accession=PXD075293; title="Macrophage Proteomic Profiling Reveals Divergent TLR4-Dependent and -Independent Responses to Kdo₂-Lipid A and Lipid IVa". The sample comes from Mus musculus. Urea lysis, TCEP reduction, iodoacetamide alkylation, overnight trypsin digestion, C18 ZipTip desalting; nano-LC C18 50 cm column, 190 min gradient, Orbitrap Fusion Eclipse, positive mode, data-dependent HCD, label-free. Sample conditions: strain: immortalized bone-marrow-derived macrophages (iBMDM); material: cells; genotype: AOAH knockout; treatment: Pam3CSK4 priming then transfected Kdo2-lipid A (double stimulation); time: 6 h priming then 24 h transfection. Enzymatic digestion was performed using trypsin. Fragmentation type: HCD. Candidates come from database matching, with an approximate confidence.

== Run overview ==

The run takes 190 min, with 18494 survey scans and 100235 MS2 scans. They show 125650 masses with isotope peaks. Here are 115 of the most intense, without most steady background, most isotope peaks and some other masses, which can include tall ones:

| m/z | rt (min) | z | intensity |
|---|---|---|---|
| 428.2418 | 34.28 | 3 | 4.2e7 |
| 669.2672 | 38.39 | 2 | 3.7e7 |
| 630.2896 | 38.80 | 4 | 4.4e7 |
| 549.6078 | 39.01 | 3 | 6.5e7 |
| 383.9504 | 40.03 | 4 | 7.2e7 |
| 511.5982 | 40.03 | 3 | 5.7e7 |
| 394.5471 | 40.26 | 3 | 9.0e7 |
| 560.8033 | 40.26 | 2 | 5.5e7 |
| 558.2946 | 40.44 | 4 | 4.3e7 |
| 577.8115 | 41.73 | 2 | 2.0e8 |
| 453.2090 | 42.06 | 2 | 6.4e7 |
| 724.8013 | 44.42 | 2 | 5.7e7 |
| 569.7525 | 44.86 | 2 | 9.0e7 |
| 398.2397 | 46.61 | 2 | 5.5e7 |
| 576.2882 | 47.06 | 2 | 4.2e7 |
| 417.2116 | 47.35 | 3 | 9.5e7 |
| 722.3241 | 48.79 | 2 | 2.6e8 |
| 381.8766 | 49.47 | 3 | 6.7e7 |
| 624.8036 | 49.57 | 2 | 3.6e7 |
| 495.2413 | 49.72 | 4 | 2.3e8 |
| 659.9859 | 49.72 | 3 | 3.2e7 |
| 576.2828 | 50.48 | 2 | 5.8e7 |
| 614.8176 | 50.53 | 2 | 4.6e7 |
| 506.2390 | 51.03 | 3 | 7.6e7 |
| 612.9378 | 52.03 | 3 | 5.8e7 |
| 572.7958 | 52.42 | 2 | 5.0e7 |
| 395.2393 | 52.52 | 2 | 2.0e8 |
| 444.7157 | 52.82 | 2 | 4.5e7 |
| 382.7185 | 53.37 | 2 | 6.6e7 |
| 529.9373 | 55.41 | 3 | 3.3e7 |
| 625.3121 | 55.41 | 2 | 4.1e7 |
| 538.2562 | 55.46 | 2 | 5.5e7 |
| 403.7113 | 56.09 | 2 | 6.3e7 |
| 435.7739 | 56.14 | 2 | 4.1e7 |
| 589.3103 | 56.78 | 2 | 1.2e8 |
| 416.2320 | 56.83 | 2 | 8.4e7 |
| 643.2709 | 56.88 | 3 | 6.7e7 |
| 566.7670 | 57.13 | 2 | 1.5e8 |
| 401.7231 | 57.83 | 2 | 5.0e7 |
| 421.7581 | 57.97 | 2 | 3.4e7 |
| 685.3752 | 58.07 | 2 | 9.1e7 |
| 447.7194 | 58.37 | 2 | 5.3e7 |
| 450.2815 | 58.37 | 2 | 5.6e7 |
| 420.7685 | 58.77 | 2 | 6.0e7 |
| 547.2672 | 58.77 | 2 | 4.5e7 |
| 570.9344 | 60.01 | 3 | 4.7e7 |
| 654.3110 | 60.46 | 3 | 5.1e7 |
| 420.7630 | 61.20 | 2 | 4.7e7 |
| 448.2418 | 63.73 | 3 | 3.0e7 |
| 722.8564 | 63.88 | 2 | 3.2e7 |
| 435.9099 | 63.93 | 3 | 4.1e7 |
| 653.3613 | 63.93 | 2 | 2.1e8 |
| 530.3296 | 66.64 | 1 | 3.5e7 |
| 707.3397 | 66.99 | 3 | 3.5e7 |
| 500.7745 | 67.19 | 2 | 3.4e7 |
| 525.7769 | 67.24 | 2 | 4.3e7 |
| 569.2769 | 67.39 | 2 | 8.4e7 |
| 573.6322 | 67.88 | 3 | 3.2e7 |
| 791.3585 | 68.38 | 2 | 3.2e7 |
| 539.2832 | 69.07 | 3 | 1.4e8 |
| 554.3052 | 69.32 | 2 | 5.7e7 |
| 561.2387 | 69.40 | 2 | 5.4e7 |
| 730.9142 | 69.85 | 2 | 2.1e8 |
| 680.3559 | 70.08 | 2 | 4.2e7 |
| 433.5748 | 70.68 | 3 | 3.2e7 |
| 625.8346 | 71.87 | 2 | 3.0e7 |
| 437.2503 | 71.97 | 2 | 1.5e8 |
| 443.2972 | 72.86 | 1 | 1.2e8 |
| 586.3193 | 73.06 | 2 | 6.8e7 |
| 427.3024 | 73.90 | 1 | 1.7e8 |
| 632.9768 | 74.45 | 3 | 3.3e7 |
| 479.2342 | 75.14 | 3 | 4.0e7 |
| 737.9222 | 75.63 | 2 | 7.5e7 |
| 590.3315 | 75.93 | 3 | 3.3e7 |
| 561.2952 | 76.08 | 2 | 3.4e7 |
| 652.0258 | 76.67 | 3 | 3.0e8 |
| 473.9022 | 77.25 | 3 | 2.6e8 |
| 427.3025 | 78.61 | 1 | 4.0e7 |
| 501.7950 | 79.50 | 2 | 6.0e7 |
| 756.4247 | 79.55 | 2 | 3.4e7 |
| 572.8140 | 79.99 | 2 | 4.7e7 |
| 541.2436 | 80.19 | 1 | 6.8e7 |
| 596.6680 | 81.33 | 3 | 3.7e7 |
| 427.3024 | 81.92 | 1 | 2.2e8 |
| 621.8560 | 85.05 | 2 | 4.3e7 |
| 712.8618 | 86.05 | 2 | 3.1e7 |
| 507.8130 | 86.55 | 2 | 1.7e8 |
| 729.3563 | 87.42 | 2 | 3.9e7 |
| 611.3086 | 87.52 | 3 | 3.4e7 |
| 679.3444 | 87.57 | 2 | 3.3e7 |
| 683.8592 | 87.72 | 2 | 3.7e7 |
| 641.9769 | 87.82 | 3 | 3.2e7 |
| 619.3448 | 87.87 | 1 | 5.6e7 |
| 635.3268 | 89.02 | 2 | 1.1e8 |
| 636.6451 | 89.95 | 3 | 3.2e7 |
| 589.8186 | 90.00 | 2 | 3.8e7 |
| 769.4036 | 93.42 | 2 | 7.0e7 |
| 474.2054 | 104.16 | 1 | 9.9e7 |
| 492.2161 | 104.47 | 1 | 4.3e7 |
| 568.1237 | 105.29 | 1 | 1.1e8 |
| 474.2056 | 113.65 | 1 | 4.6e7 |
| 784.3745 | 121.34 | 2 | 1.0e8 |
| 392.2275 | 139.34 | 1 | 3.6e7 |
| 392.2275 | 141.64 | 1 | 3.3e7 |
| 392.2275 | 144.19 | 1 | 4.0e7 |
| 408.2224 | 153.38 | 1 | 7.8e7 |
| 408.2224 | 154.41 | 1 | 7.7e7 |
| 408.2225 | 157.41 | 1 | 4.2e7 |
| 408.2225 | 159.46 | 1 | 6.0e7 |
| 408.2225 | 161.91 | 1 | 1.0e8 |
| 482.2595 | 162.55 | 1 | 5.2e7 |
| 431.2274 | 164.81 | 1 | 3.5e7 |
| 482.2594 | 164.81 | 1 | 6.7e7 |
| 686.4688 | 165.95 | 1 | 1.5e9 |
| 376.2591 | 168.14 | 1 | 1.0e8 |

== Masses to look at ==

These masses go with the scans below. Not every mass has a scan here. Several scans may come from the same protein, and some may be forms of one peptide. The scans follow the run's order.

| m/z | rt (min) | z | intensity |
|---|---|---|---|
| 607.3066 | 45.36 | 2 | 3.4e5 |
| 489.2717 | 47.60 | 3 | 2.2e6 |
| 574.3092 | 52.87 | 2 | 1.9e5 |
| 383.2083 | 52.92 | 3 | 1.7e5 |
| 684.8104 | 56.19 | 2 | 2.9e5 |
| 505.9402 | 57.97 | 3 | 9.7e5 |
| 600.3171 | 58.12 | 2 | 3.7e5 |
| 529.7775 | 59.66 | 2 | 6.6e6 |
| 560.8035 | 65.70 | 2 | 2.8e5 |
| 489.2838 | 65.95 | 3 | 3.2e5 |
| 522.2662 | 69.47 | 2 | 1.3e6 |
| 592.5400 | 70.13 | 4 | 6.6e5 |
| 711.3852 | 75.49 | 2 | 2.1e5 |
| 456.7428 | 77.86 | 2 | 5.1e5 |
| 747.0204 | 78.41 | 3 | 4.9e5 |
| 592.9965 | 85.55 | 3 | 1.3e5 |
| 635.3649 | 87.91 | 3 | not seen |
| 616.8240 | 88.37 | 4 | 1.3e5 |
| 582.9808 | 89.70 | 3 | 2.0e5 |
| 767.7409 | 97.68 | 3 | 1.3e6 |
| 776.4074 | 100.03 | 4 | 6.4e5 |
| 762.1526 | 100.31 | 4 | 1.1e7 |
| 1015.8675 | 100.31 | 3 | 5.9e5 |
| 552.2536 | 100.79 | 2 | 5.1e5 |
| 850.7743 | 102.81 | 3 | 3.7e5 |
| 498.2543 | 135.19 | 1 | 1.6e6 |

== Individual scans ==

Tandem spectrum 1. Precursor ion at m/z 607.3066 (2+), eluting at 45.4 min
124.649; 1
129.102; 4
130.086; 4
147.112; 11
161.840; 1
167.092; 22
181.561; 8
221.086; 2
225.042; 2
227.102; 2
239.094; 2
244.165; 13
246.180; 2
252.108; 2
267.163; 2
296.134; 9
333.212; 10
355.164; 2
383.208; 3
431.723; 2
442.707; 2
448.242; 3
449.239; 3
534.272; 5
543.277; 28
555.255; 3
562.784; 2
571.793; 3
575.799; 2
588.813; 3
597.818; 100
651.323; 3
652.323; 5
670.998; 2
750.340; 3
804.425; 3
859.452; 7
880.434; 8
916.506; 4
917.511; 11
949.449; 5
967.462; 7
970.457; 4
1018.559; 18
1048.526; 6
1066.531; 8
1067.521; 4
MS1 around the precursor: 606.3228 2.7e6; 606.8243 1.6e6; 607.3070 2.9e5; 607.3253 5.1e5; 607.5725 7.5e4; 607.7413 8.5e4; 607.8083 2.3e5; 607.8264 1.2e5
Potential peptides:
1) AGPEGTSQEIPK (90%)
Source protein: Processing of 1, ribonuclease P/MRP family, (S. cerevisiae) (Pop1, Q8K205)
Annotation:
147.112  y1+
244.165  y2+
859.452  y8+
543.277  y10++
571.793  y11++
355.164  b4+
970.457  b10+
1067.521  b11+
129.102  y1-H2O+
130.086  y1-NH3+
534.272  y10-H2O++
562.784  y11-H2O++

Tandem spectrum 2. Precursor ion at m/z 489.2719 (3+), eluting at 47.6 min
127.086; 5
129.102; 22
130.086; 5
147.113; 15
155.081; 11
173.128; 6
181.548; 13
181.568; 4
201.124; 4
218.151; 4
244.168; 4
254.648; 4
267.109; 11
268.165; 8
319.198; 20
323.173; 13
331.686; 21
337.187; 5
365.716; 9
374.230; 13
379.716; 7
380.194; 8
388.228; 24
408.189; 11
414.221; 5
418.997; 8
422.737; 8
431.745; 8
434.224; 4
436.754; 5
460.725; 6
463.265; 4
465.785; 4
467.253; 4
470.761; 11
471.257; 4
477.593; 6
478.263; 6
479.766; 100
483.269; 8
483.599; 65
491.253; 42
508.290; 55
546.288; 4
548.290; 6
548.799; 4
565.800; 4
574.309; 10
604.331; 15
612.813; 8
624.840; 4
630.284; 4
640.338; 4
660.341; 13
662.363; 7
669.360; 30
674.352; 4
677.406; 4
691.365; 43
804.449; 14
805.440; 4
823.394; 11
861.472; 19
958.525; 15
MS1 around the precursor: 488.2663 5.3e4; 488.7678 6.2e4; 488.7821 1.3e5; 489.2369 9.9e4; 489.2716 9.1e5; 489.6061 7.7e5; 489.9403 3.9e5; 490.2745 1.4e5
Potential peptides:
1) KIEHPGLSIGDTAK (99%)
Source protein: High mobility group protein B2 (Hmgb2, P30681)
Annotation:
147.113  y1+
218.151  y2+
319.198  y3+
434.224  y4+
491.253  y5+
604.331  y6+
691.365  y7+
804.449  y8+
861.472  y9+
958.525  y10+
479.766  y10++
548.290  y11++
612.813  y12++
669.360  y13++
508.290  b4+
254.648  b4++
662.363  b6+
331.686  b6++
388.228  b7++
431.745  b8++
574.309  b11++
624.840  b12++
129.102  y1-H2O+
130.086  y1-NH3+
201.124  y2-NH3+
470.761  y10-H2O++
471.257  y10-NH3++
323.173  b6-NH3++
379.716  b7-NH3++
422.737  b8-H2O++
565.800  b11-NH3++
483.269  prec-H2O+++
483.599  prec-NH3+++
127.086  PG-CO internal
155.081  PG internal
267.109  EH internal
268.165  PGL internal
380.194  IEH internal

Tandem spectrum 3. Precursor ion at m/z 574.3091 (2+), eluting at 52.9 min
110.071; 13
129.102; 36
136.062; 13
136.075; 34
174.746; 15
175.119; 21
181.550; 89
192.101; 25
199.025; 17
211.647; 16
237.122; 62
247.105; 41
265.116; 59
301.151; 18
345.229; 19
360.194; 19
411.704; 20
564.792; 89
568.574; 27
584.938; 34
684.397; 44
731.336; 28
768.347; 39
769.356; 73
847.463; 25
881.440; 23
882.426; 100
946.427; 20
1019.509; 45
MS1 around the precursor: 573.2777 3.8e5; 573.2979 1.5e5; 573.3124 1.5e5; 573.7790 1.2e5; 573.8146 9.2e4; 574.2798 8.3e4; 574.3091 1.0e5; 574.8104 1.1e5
Potential peptides:
1) KGDYPLEAVR (99%)
Source protein: Pyruvate kinase PKM (Pkm, P52480)
Annotation:
175.119  y1+
345.229  y3+
684.397  y6+
847.463  y7+
1019.509  y9+
301.151  b3+
136.075  Y immonium

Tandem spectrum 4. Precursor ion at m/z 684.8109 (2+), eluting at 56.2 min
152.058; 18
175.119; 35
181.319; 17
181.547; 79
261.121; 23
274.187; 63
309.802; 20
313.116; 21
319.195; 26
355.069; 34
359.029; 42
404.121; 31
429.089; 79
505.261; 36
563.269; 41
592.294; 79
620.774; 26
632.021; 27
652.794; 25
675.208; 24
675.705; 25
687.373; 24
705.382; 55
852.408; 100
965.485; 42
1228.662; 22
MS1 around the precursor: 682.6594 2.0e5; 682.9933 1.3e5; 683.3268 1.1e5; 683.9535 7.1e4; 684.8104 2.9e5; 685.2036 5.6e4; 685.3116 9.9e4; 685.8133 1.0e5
Potential peptides:
1) GADC[Carbamidomethyl]IM[Oxidation]LSGETAK (99%)
Source protein: Pyruvate kinase PKM (Pkm, P52480) (or a close relative)
Annotation:
319.195  y3+
505.261  y5+
592.294  y6+
705.382  y7+
852.408  y8+
965.485  y9+
563.269  y10++
620.774  y11++
404.121  b4+
687.373  y7-H2O+

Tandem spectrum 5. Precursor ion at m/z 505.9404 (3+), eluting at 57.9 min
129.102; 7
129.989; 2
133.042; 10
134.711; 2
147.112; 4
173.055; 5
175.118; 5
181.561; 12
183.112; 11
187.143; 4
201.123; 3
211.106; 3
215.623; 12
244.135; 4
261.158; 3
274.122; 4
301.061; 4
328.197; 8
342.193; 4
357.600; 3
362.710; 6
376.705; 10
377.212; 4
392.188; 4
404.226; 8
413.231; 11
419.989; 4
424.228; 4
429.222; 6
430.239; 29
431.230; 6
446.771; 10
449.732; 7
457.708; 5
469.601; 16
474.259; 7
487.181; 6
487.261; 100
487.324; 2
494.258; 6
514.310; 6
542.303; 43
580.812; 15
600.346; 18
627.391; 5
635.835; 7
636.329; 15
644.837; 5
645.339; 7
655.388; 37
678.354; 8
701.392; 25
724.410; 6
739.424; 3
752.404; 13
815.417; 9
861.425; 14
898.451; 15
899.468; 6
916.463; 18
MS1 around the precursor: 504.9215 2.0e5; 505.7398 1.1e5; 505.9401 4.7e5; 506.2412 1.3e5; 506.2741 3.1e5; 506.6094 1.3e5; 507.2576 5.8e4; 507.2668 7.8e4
Potential peptides:
1) RNTGIIC[Carbamidomethyl]TIGPASR (99%)
Source protein: Pyruvate kinase PKM (Pkm, P52480)
Annotation:
175.118  y1+
430.239  y4+
215.623  y4++
487.261  y5+
244.135  y5++
600.346  y6+
701.392  y7+
861.425  y8+
429.222  b4+
542.303  b5+
655.388  b6+
328.197  b6++
815.417  b7+
916.463  b8+
342.193  y7-H2O++
898.451  b8-H2O+
449.732  b8-H2O++
514.310  a5+
627.391  a6+
274.122  IC[Carbamidomethyl] internal
133.042  C(cam) immonium

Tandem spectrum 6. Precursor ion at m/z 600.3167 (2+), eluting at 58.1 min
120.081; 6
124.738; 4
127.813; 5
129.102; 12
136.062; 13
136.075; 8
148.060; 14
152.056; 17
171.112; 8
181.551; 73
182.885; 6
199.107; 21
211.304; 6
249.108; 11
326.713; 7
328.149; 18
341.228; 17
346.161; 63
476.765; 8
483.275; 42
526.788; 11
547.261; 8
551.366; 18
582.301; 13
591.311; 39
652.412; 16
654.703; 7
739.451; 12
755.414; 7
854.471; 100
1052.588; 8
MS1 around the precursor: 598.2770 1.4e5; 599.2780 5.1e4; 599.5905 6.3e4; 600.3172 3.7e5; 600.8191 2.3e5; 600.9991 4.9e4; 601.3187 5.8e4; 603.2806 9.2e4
Potential peptides:
1) RLAPITSDPTE (99%)
Source protein: Pyruvate kinase PKM (Pkm, P52480)
Annotation:
148.060  y1+
249.108  y2+
346.161  y3+
341.228  b3+
551.366  b5+
652.412  b6+
326.713  b6++
739.451  b7+
854.471  b8+
526.788  b10++
328.149  y3-H2O+
591.311  prec-H2O++
171.112  PT-CO internal
199.107  PT internal

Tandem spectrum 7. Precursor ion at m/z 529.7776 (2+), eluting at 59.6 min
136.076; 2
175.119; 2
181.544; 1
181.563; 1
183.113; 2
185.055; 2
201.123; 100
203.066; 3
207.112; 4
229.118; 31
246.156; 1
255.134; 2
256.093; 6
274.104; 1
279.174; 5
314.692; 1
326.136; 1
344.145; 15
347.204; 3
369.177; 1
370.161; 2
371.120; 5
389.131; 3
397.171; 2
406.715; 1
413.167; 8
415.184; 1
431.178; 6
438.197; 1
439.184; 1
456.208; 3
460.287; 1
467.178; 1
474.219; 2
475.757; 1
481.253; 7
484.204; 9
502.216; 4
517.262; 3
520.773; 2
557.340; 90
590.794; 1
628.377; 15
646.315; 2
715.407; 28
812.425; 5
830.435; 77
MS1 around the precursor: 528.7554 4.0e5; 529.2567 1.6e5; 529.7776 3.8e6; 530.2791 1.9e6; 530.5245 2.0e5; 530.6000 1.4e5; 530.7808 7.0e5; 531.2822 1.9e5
Potential peptides:
1) DIDSAPITAR (99%)
Source protein: Pyruvate kinase PKM (Pkm, P52480)
Annotation:
175.119  y1+
246.156  y2+
347.204  y3+
460.287  y4+
557.340  y5+
279.174  y5++
628.377  y6+
314.692  y6++
715.407  y7+
830.435  y8+
229.118  b2+
344.145  b3+
431.178  b4+
502.216  b5+
812.425  y8-H2O+
406.715  y8-H2O++
326.136  b3-H2O+
413.167  b4-H2O+
484.204  b5-H2O+
201.123  a2+
474.219  a5+
520.773  prec-H2O++
185.055  DS-H2O internal
203.066  DS internal
256.093  DSA-H2O internal
274.104  DSA internal

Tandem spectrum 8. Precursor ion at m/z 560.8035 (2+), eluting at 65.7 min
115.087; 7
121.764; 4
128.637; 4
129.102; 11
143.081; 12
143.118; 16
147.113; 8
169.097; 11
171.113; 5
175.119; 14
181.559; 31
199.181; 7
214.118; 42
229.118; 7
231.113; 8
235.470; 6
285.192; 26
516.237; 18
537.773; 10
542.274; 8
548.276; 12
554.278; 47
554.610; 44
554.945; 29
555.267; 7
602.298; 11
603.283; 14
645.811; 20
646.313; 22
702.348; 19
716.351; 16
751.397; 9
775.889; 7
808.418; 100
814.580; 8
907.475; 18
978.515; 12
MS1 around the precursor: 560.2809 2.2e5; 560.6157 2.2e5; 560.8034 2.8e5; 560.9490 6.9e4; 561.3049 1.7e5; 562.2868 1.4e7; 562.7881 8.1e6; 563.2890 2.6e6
Potential peptides:
1) AAAVGAVEASFK (90%)
Source protein: Pyruvate kinase PKM (Pkm, P52480)
Annotation:
147.113  y1+
751.397  y7+
808.418  y8+
978.515  y10+
143.081  b2+
214.118  b3+
129.102  y1-H2O+
115.087  a2+

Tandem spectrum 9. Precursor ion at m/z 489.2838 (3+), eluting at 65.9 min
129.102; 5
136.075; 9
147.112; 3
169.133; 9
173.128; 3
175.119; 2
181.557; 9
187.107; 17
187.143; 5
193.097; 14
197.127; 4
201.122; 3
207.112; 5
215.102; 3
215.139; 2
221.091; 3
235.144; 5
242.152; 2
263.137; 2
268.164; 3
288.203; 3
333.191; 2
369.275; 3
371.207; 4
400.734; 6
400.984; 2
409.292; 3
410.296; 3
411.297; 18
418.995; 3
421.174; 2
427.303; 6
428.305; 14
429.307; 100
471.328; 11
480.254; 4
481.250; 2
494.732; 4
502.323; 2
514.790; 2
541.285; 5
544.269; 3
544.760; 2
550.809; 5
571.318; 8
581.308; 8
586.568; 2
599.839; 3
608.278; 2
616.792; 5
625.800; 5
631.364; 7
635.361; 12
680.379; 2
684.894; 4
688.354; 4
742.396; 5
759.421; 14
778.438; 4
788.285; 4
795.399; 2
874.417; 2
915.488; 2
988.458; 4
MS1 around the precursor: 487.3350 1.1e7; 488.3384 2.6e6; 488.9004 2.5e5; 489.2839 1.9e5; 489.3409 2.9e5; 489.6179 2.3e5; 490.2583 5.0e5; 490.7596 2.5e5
Potential peptides:
1) PVAVALDTKGPEIR (99%)
Source protein: Pyruvate kinase PKM (Pkm, P52480)
Annotation:
175.119  y1+
288.203  y2+
571.318  y5+
400.734  y7++
915.488  y8+
514.790  y9++
599.839  y11++
635.361  y12++
684.894  y13++
197.127  b2+
268.164  b3+
581.308  b12-NH3++
169.133  a2+

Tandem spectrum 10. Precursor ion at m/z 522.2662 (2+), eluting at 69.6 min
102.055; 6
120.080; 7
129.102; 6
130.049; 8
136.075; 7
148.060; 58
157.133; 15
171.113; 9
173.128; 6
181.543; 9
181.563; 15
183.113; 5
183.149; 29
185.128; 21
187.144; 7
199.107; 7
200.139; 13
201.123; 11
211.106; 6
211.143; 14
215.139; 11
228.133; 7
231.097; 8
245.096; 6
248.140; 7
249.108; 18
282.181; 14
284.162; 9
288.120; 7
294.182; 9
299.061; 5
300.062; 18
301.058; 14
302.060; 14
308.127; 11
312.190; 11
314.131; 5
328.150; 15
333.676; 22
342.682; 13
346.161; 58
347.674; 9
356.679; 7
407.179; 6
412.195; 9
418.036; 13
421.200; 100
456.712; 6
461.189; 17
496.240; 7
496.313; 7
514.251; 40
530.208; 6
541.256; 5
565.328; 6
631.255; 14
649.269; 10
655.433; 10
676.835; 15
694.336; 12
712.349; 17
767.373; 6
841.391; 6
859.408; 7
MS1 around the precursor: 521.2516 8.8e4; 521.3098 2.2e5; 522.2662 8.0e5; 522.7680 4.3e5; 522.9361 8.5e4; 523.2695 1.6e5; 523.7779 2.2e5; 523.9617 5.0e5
Relative to scan 6, the neutral mass is about 156.10 Da lighter. Recurring here: scan 6's y1+, y2+ and y3+. Shifted by that mass: that scan's b3+ to 185.128 (b2+ here), b6+ to 496.313 (b5+ here).
Potential peptides:
1) LAPITSDPTE (99%)
Source protein: Pyruvate kinase PKM (Pkm, P52480)
Annotation:
148.060  y1+
249.108  y2+
346.161  y3+
461.189  y4+
649.269  y6+
859.408  y8+
185.128  b2+
282.181  b3+
496.313  b5+
130.049  y1-H2O+
231.097  y2-H2O+
328.150  y3-H2O+
530.208  y5-H2O+
631.255  y6-H2O+
841.391  y8-H2O+
565.328  b6-H2O+
157.133  a2+
294.182  PIT-H2O internal
312.190  PIT internal
514.251  PITSD internal
102.055  E immonium

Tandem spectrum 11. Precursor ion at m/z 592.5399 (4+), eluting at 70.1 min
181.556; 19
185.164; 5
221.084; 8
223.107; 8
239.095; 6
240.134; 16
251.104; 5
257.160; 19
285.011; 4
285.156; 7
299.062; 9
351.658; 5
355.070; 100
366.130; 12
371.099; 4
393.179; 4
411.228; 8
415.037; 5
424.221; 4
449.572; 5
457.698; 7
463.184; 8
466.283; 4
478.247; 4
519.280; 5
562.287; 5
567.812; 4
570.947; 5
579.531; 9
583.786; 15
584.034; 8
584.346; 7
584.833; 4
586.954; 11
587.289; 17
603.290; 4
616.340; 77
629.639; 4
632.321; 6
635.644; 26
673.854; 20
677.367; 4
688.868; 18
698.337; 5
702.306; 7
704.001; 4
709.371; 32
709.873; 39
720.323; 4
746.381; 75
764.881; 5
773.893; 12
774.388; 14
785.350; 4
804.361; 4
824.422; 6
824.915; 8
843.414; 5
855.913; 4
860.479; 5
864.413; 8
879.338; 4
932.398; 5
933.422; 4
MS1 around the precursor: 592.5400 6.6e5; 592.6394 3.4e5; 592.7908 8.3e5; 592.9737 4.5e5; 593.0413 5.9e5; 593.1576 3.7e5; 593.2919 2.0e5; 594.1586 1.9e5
Potential peptides:
1) EKPSYDTEADPSEGLM[Oxidation]NVLKK (90%)
Source protein: Calcyclin-binding protein (Cacybp, Q9CXW3)
Annotation:
567.812  y10++
616.340  y11++
411.228  y11+++
673.854  y12++
449.572  y12+++
709.371  y13++
773.893  y14++
824.422  y15++
704.001  y19+++
720.323  b6+
764.881  y14-H2O++
240.134  b2-H2O+
424.221  b4-H2O+
587.289  b5-H2O+
702.306  b6-H2O+
351.658  b6-H2O++
932.398  b8-H2O+
366.130  SYD internal
463.184  PSYD internal
709.873  y13++ 13C
774.388  y14++ 13C

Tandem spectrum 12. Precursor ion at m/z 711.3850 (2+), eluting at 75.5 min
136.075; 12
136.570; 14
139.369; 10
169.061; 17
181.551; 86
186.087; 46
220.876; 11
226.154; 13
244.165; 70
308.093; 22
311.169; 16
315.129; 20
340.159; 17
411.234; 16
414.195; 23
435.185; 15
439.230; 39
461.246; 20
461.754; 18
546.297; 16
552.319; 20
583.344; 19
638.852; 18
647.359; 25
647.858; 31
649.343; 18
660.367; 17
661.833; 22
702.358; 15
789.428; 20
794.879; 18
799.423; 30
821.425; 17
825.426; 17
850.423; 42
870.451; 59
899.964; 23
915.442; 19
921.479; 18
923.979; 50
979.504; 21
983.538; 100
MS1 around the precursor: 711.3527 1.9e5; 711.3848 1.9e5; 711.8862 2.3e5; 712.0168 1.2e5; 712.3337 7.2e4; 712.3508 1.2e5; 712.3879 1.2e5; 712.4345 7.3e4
Potential peptides:
1) [Carbamidomethyl]-APNVLASEPEIPK (90%)
Source protein: Adenylate kinase 2, mitochondrial (Ak2, Q9WTP6)
Annotation:
244.165  y2+
583.344  y5+
799.423  y7+
870.451  y8+
983.538  y9+
647.359  y12++
340.159  b3+
439.230  b4+
552.319  b5+
226.154  y2-H2O+
638.852  y12-NH3++
821.425  b8-H2O+
411.234  a4+
311.169  PNV internal
647.858  y12++ 13C

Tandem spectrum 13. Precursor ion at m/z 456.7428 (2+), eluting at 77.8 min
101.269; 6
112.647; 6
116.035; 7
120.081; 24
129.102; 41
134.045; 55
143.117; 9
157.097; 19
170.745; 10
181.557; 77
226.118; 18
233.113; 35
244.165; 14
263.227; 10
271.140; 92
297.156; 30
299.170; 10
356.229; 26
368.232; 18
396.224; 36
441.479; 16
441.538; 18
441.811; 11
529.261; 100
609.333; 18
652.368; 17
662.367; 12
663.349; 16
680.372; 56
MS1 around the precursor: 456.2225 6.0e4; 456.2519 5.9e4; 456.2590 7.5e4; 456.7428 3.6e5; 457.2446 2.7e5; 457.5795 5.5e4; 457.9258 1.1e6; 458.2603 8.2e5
Potential peptides:
1) GVNLPGAAVD (99%)
Source protein: Pyruvate kinase PKM (Pkm, P52480)
Annotation:
134.045  y1+
233.113  y2+
529.261  y6+
157.097  b2+
271.140  b3+
609.333  b7+
680.372  b8+
116.035  y1-H2O+
662.367  b8-H2O+
663.349  b8-NH3+
129.102  a2+
226.118  PGA internal
297.156  PGAA internal
299.170  GAAV internal
396.224  PGAAV internal

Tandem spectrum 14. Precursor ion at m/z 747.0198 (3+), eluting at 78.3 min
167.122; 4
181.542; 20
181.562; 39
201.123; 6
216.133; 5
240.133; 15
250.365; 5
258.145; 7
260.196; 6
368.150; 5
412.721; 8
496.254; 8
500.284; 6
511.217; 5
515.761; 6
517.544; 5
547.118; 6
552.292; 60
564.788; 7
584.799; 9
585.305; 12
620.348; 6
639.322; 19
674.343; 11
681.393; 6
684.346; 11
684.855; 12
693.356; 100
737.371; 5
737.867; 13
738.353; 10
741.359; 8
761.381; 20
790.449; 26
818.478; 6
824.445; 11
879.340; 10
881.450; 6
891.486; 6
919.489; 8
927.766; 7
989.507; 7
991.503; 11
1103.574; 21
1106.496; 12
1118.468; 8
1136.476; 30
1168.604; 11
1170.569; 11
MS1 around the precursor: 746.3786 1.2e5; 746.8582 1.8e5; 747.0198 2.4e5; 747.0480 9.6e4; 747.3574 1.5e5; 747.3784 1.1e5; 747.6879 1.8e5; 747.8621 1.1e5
Potential peptides:
1) EKPSYDTEADPSEGLM[Oxidation]NVLK (90%)
Source protein: Calcyclin-binding protein (Cacybp, Q9CXW3)
Annotation:
260.196  y2+
620.348  y5+
790.449  y7+
919.489  y8+
1103.574  y10+
552.292  y10++
258.145  b2+
1136.476  b10+
989.507  y9-NH3+
240.133  b2-H2O+
1118.468  b10-H2O+

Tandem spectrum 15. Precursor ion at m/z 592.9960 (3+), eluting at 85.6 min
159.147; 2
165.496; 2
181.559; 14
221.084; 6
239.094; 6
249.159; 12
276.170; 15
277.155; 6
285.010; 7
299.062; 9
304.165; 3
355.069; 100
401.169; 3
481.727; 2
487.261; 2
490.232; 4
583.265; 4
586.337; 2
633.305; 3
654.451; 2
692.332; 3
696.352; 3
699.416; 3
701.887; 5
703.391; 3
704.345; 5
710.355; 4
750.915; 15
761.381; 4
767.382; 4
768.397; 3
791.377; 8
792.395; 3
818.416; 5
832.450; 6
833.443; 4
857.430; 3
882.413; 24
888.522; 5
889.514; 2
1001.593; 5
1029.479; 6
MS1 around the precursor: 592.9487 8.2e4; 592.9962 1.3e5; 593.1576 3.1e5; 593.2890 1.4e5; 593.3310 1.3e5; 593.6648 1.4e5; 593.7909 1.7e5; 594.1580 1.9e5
Potential peptides:
1) IYVDDGLISLQVK[Carbamidomethyl]EK (20%)
2) IYVDDGLISLQVKE[Carbamidomethyl]K (10%)
Source protein: Pyruvate kinase PKM (Pkm, P52480), if the peptide is right
Annotation (best match):
888.522  y7+
1001.593  y8+
750.915  y13++
832.450  y14++
277.155  b2+
249.159  a2+

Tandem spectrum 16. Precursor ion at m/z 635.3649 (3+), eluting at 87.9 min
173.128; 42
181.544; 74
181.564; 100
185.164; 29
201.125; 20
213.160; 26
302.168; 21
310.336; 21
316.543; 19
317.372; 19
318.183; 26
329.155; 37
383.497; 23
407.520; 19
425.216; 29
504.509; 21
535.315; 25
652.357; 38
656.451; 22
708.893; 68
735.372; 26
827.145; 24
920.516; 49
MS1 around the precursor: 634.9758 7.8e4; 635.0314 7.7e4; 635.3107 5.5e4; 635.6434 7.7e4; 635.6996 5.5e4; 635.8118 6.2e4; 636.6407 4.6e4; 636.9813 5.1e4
Potential peptides: not identified

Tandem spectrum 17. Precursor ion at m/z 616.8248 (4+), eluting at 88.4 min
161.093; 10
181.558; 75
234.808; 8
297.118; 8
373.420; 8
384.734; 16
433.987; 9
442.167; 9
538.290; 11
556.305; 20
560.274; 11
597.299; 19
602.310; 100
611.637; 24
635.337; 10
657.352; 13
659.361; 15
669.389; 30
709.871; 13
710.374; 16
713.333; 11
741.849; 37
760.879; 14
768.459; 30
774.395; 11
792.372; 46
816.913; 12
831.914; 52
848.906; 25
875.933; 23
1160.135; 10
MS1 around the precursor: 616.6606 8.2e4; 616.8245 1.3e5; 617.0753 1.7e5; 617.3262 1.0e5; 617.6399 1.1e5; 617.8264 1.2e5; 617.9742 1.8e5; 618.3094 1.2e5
Potential peptides:
1) K[Carbamidomethyl]GDVVIVLTGWRPGSGFTNTM[Oxidation]R (15%)
2) [Carbamidomethyl]-KGDVVIVLTGWRP[Oxidation]GSGFTNTMR (5%)
3) [Carbamidomethyl]-KGDVVIVLTGWRPGSGFTNTM[Oxidation]R (5%)
4) KGD[Carbamidomethyl]VVIVLTGWRPGSGFTNTM[Oxidation]R (5%)
Source protein: Pyruvate kinase PKM (Pkm, P52480), if the peptide is right
Annotation (best match):
713.333  y12++
741.849  y13++
792.372  y14++
848.906  y15++
556.305  b5+
669.389  b6+
768.459  b7+
384.734  b7++
816.913  y15-CH4SO++
538.290  b5-H2O+

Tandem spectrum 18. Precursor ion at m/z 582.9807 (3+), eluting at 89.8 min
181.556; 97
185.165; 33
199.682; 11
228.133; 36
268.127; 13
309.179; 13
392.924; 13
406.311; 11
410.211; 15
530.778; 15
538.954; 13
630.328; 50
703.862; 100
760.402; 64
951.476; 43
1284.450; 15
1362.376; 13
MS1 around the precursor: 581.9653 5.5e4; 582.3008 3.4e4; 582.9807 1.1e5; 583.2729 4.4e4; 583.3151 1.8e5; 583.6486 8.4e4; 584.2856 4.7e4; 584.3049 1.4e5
Potential peptides:
1) AGVLFAEDQAKDLLEK (90%)
Source protein: Processing of 1, ribonuclease P/MRP family, (S. cerevisiae) (Pop1, Q8K205)
Annotation:
309.179  y5++
630.328  y11++
703.862  y12++
760.402  y13++
228.133  b3+

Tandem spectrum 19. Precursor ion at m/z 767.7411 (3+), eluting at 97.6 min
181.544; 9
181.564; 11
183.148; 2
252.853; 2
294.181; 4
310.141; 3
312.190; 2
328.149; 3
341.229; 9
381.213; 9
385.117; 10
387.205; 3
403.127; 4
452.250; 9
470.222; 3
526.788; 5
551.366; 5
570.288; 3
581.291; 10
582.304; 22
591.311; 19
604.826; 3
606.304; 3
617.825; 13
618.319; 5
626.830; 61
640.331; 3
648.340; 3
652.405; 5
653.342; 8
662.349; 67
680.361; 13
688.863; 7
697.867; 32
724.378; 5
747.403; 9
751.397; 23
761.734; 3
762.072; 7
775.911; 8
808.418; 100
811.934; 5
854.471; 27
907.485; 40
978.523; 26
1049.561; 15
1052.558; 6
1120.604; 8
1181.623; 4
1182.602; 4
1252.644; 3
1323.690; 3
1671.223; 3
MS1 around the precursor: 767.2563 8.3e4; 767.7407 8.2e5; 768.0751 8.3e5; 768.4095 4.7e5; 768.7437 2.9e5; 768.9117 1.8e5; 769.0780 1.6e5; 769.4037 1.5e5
Against scan 6, the neutral mass is about 1101.58 Da heavier. Shared peaks include that scan's b3+, b5+, b8+ and b10++.
Potential peptides:
1) RLAPITSDPTEAAAVGAVEASFK (99%)
Source protein: Pyruvate kinase PKM (Pkm, P52480)
Annotation:
294.181  y2+
381.213  y3+
452.250  y4+
581.291  y5+
680.361  y6+
751.397  y7+
808.418  y8+
907.485  y9+
978.523  y10+
1049.561  y11+
1120.604  y12+
724.378  y15++
341.229  b3+
551.366  b5+
854.471  b8+
526.788  b10++
1181.623  b11+
591.311  b11++
1252.644  b12+
626.830  b12++
1323.690  b13+
662.349  b13++
697.867  b14++
747.403  b15++
775.911  b16++
582.304  b11-H2O++
617.825  b12-H2O++
618.319  b12-NH3++
653.342  b13-H2O++
688.863  b14-H2O++
761.734  prec-H2O+++
310.141  PTE-H2O internal
312.190  PIT internal
328.149  PTE internal
470.222  PTEAA internal
762.072  prec-H2O+++ 13C

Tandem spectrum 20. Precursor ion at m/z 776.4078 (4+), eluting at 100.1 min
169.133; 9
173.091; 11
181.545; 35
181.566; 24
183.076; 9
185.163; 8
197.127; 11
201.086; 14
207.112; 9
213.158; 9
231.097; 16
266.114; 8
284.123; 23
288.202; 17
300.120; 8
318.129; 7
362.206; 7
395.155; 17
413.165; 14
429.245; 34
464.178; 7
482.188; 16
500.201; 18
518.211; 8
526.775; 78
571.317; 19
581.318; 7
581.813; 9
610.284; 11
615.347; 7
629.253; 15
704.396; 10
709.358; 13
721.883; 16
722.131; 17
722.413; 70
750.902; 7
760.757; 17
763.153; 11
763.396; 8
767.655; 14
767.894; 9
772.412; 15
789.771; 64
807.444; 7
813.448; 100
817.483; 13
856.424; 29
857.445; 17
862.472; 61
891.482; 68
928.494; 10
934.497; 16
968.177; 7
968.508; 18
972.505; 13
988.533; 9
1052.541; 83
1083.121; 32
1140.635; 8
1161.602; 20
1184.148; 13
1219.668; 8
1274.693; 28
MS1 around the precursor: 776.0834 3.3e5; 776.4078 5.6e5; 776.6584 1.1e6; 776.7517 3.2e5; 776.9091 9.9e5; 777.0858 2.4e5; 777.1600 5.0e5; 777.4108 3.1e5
Potential peptides:
1) EATESFASDPILYRPVAVALDTK[Carbamidomethyl]GPEIR (30%)
2) EATESFASDPILYRPVAVALDTKGPE[Carbamidomethyl]IR (5%)
Source protein: Pyruvate kinase PKM (Pkm, P52480), if the peptide is right
Annotation (best match):
288.202  y2+
571.317  y5+
429.245  y7++
972.505  y8+
1083.121  y19++
722.413  y19+++
1140.635  y20++
760.757  y20+++
1184.148  y21++
789.771  y21+++
1219.668  y22++
813.448  y22+++
862.472  y23+++
891.482  y24+++
934.497  y25+++
968.177  y26+++
201.086  b2+
518.211  b5+
704.396  y13-H2O++
183.076  b2-H2O+
284.123  b3-H2O+
413.165  b4-H2O+
500.201  b5-H2O+
173.091  a2+
169.133  PV-CO internal
197.127  PV internal
231.097  TE internal
300.120  SDP internal
318.129  TES internal
968.508  y26+++ 13C

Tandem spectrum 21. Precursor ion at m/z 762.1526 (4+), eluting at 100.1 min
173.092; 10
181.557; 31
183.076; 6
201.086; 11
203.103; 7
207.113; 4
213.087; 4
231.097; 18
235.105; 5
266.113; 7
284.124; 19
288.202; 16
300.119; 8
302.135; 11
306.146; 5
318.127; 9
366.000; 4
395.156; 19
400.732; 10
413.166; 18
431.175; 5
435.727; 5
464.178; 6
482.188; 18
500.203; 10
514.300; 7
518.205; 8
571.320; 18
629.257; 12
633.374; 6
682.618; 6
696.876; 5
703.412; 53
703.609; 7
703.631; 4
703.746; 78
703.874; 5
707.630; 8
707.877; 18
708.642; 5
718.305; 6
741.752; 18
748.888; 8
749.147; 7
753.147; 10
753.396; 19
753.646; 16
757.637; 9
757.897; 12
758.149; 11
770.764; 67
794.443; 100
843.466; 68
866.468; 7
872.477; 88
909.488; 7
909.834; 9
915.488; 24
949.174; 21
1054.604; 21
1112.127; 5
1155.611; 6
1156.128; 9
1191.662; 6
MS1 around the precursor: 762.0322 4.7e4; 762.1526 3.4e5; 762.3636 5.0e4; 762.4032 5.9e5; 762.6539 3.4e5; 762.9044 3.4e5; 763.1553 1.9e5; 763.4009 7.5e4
Relative to scan 9, the neutral mass is about 1579.75 Da heavier. Recurring here: that scan's y2+, y5+, y7++ and y8+.
Potential peptides:
1) EATESFASDPILYRPVAVALDTKGPEIR (99%)
Source protein: Pyruvate kinase PKM (Pkm, P52480)
Annotation:
288.202  y2+
514.300  y4+
571.320  y5+
400.732  y7++
915.488  y8+
1054.604  y19++
703.412  y19+++
1112.127  y20++
741.752  y20+++
770.764  y21+++
794.443  y22+++
843.466  y23+++
872.477  y24+++
949.174  y26+++
201.086  b2+
302.135  b3+
431.175  b4+
518.205  b5+
183.076  b2-H2O+
284.124  b3-H2O+
413.166  b4-H2O+
500.203  b5-H2O+
718.305  b7-H2O+
173.092  a2+
757.897  prec-NH3++++
203.103  TE-CO internal
207.113  SF-CO internal
213.087  DP internal
231.097  TE internal
235.105  SF internal
300.119  SDP internal
306.146  SFA internal
318.127  TES internal
703.746  y19+++ 13C
758.149  prec-NH3++++ 13C

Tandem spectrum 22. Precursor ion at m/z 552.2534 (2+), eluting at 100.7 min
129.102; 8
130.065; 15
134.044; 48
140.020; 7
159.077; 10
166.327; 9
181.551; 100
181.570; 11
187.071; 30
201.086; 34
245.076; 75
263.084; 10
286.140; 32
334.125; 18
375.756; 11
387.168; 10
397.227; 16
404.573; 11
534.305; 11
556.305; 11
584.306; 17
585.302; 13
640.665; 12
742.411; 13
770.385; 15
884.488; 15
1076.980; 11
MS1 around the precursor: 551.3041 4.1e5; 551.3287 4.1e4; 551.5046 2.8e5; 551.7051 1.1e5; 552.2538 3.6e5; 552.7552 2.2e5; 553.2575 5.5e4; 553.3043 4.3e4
Potential peptides:
1) DAVLNAWAED (99%)
Source protein: Pyruvate kinase PKM (Pkm, P52480)
Annotation:
134.044  y1+
263.084  y2+
334.125  y3+
187.071  b2+
286.140  b3+
584.306  b6+
770.385  b7+
245.076  y2-H2O+
159.077  a2+
556.305  a6+
201.086  AE internal
387.168  WAE internal

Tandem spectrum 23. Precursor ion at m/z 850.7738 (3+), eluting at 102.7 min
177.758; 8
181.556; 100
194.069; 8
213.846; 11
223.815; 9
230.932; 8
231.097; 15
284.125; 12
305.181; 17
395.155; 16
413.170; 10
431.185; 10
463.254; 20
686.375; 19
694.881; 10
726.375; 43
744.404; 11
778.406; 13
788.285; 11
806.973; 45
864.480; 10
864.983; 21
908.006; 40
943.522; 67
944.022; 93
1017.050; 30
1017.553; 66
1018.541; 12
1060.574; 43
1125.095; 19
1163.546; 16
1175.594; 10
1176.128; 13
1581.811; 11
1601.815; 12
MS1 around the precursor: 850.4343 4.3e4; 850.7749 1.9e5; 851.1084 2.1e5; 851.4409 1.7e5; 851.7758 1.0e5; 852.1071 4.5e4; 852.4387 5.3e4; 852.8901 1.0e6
Potential peptides:
1) EATESFASDPILYRPVAVALDTK[Carbamidomethyl] (30%)
Source protein: Pyruvate kinase PKM (Pkm, P52480), if the peptide is right
Annotation:
305.181  y2+
806.973  y14++
864.480  y15++
908.006  y16++
943.522  y17++
1017.050  y18++
1060.574  y19++
1125.095  y20++
431.185  b4+
686.375  y6-NH3+
284.125  b3-H2O+
413.170  b4-H2O+
864.983  y15++ 13C
944.022  y17++ 13C
1017.553  y18++ 13C

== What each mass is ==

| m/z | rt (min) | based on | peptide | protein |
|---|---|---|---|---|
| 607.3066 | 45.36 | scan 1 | AGPEGTSQEIPK | Pop1 |
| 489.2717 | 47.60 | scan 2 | KIEHPGLSIGDTAK | Hmgb2 |
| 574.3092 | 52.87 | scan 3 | KGDYPLEAVR | Pkm |
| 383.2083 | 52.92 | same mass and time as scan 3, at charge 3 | KGDYPLEAVR | Pkm |
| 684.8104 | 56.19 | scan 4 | GADC[Carbamidomethyl]IM[Oxidation]LSGETAK | Pkm (or a close relative) |
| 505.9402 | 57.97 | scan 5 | RNTGIIC[Carbamidomethyl]TIGPASR | Pkm |
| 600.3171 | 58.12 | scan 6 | RLAPITSDPTE | Pkm |
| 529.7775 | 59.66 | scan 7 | DIDSAPITAR | Pkm |
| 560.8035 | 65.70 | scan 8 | AAAVGAVEASFK | Pkm |
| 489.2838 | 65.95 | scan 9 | PVAVALDTKGPEIR | Pkm |
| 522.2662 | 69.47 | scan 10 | LAPITSDPTE | Pkm |
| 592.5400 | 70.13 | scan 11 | EKPSYDTEADPSEGLM[Oxidation]NVLKK | Cacybp |
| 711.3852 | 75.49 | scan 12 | [Carbamidomethyl]-APNVLASEPEIPK | Ak2 |
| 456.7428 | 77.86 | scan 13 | GVNLPGAAVD | Pkm |
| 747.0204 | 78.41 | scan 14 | EKPSYDTEADPSEGLM[Oxidation]NVLK | Cacybp |
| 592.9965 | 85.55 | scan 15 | IYVDDGLISLQVK[Carbamidomethyl]EK (only a guess) | Pkm, if the peptide is right |
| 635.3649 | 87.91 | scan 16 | unassigned | - |
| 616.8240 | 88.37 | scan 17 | K[Carbamidomethyl]GDVVIVLTGWRPGSGFTNTM[Oxidation]R (only a guess) | Pkm, if the peptide is right |
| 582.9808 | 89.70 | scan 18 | AGVLFAEDQAKDLLEK | Pop1 |
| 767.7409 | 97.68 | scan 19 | RLAPITSDPTEAAAVGAVEASFK | Pkm |
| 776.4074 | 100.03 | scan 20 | EATESFASDPILYRPVAVALDTK[Carbamidomethyl]GPEIR (only a guess) | Pkm, if the peptide is right |
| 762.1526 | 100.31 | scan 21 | EATESFASDPILYRPVAVALDTKGPEIR | Pkm |
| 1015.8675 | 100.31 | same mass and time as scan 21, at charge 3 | EATESFASDPILYRPVAVALDTKGPEIR | Pkm |
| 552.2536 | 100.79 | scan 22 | DAVLNAWAED | Pkm |
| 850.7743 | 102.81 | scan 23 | EATESFASDPILYRPVAVALDTK[Carbamidomethyl] (only a guess) | Pkm, if the peptide is right |
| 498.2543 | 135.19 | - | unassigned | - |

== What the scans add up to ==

- Scans 1 and 18: 2 peptides of Processing of 1, ribonuclease P/MRP family, (S. cerevisiae) (Pop1, Q8K205). These scans cover residues 89-100 and 698-713 of its 1045 residues.
- Scans 3, 4, 5, 6, 7, 8, 9, 10, 13, 19, 21 and 22: 12 peptides of Pyruvate kinase PKM (Pkm, P52480). These scans cover residues 34-56, 93-120, 208-217, 355-376, 400-422 and 476-485 of its 531 residues. 1 of the peptides could also come from a close relative. Scans 15, 17, 20 and 23 may belong here too.
- Scans 11 and 14: 2 peptides of Calcyclin-binding protein (Cacybp, Q9CXW3). These scans cover residues 178-198 of its 229 residues.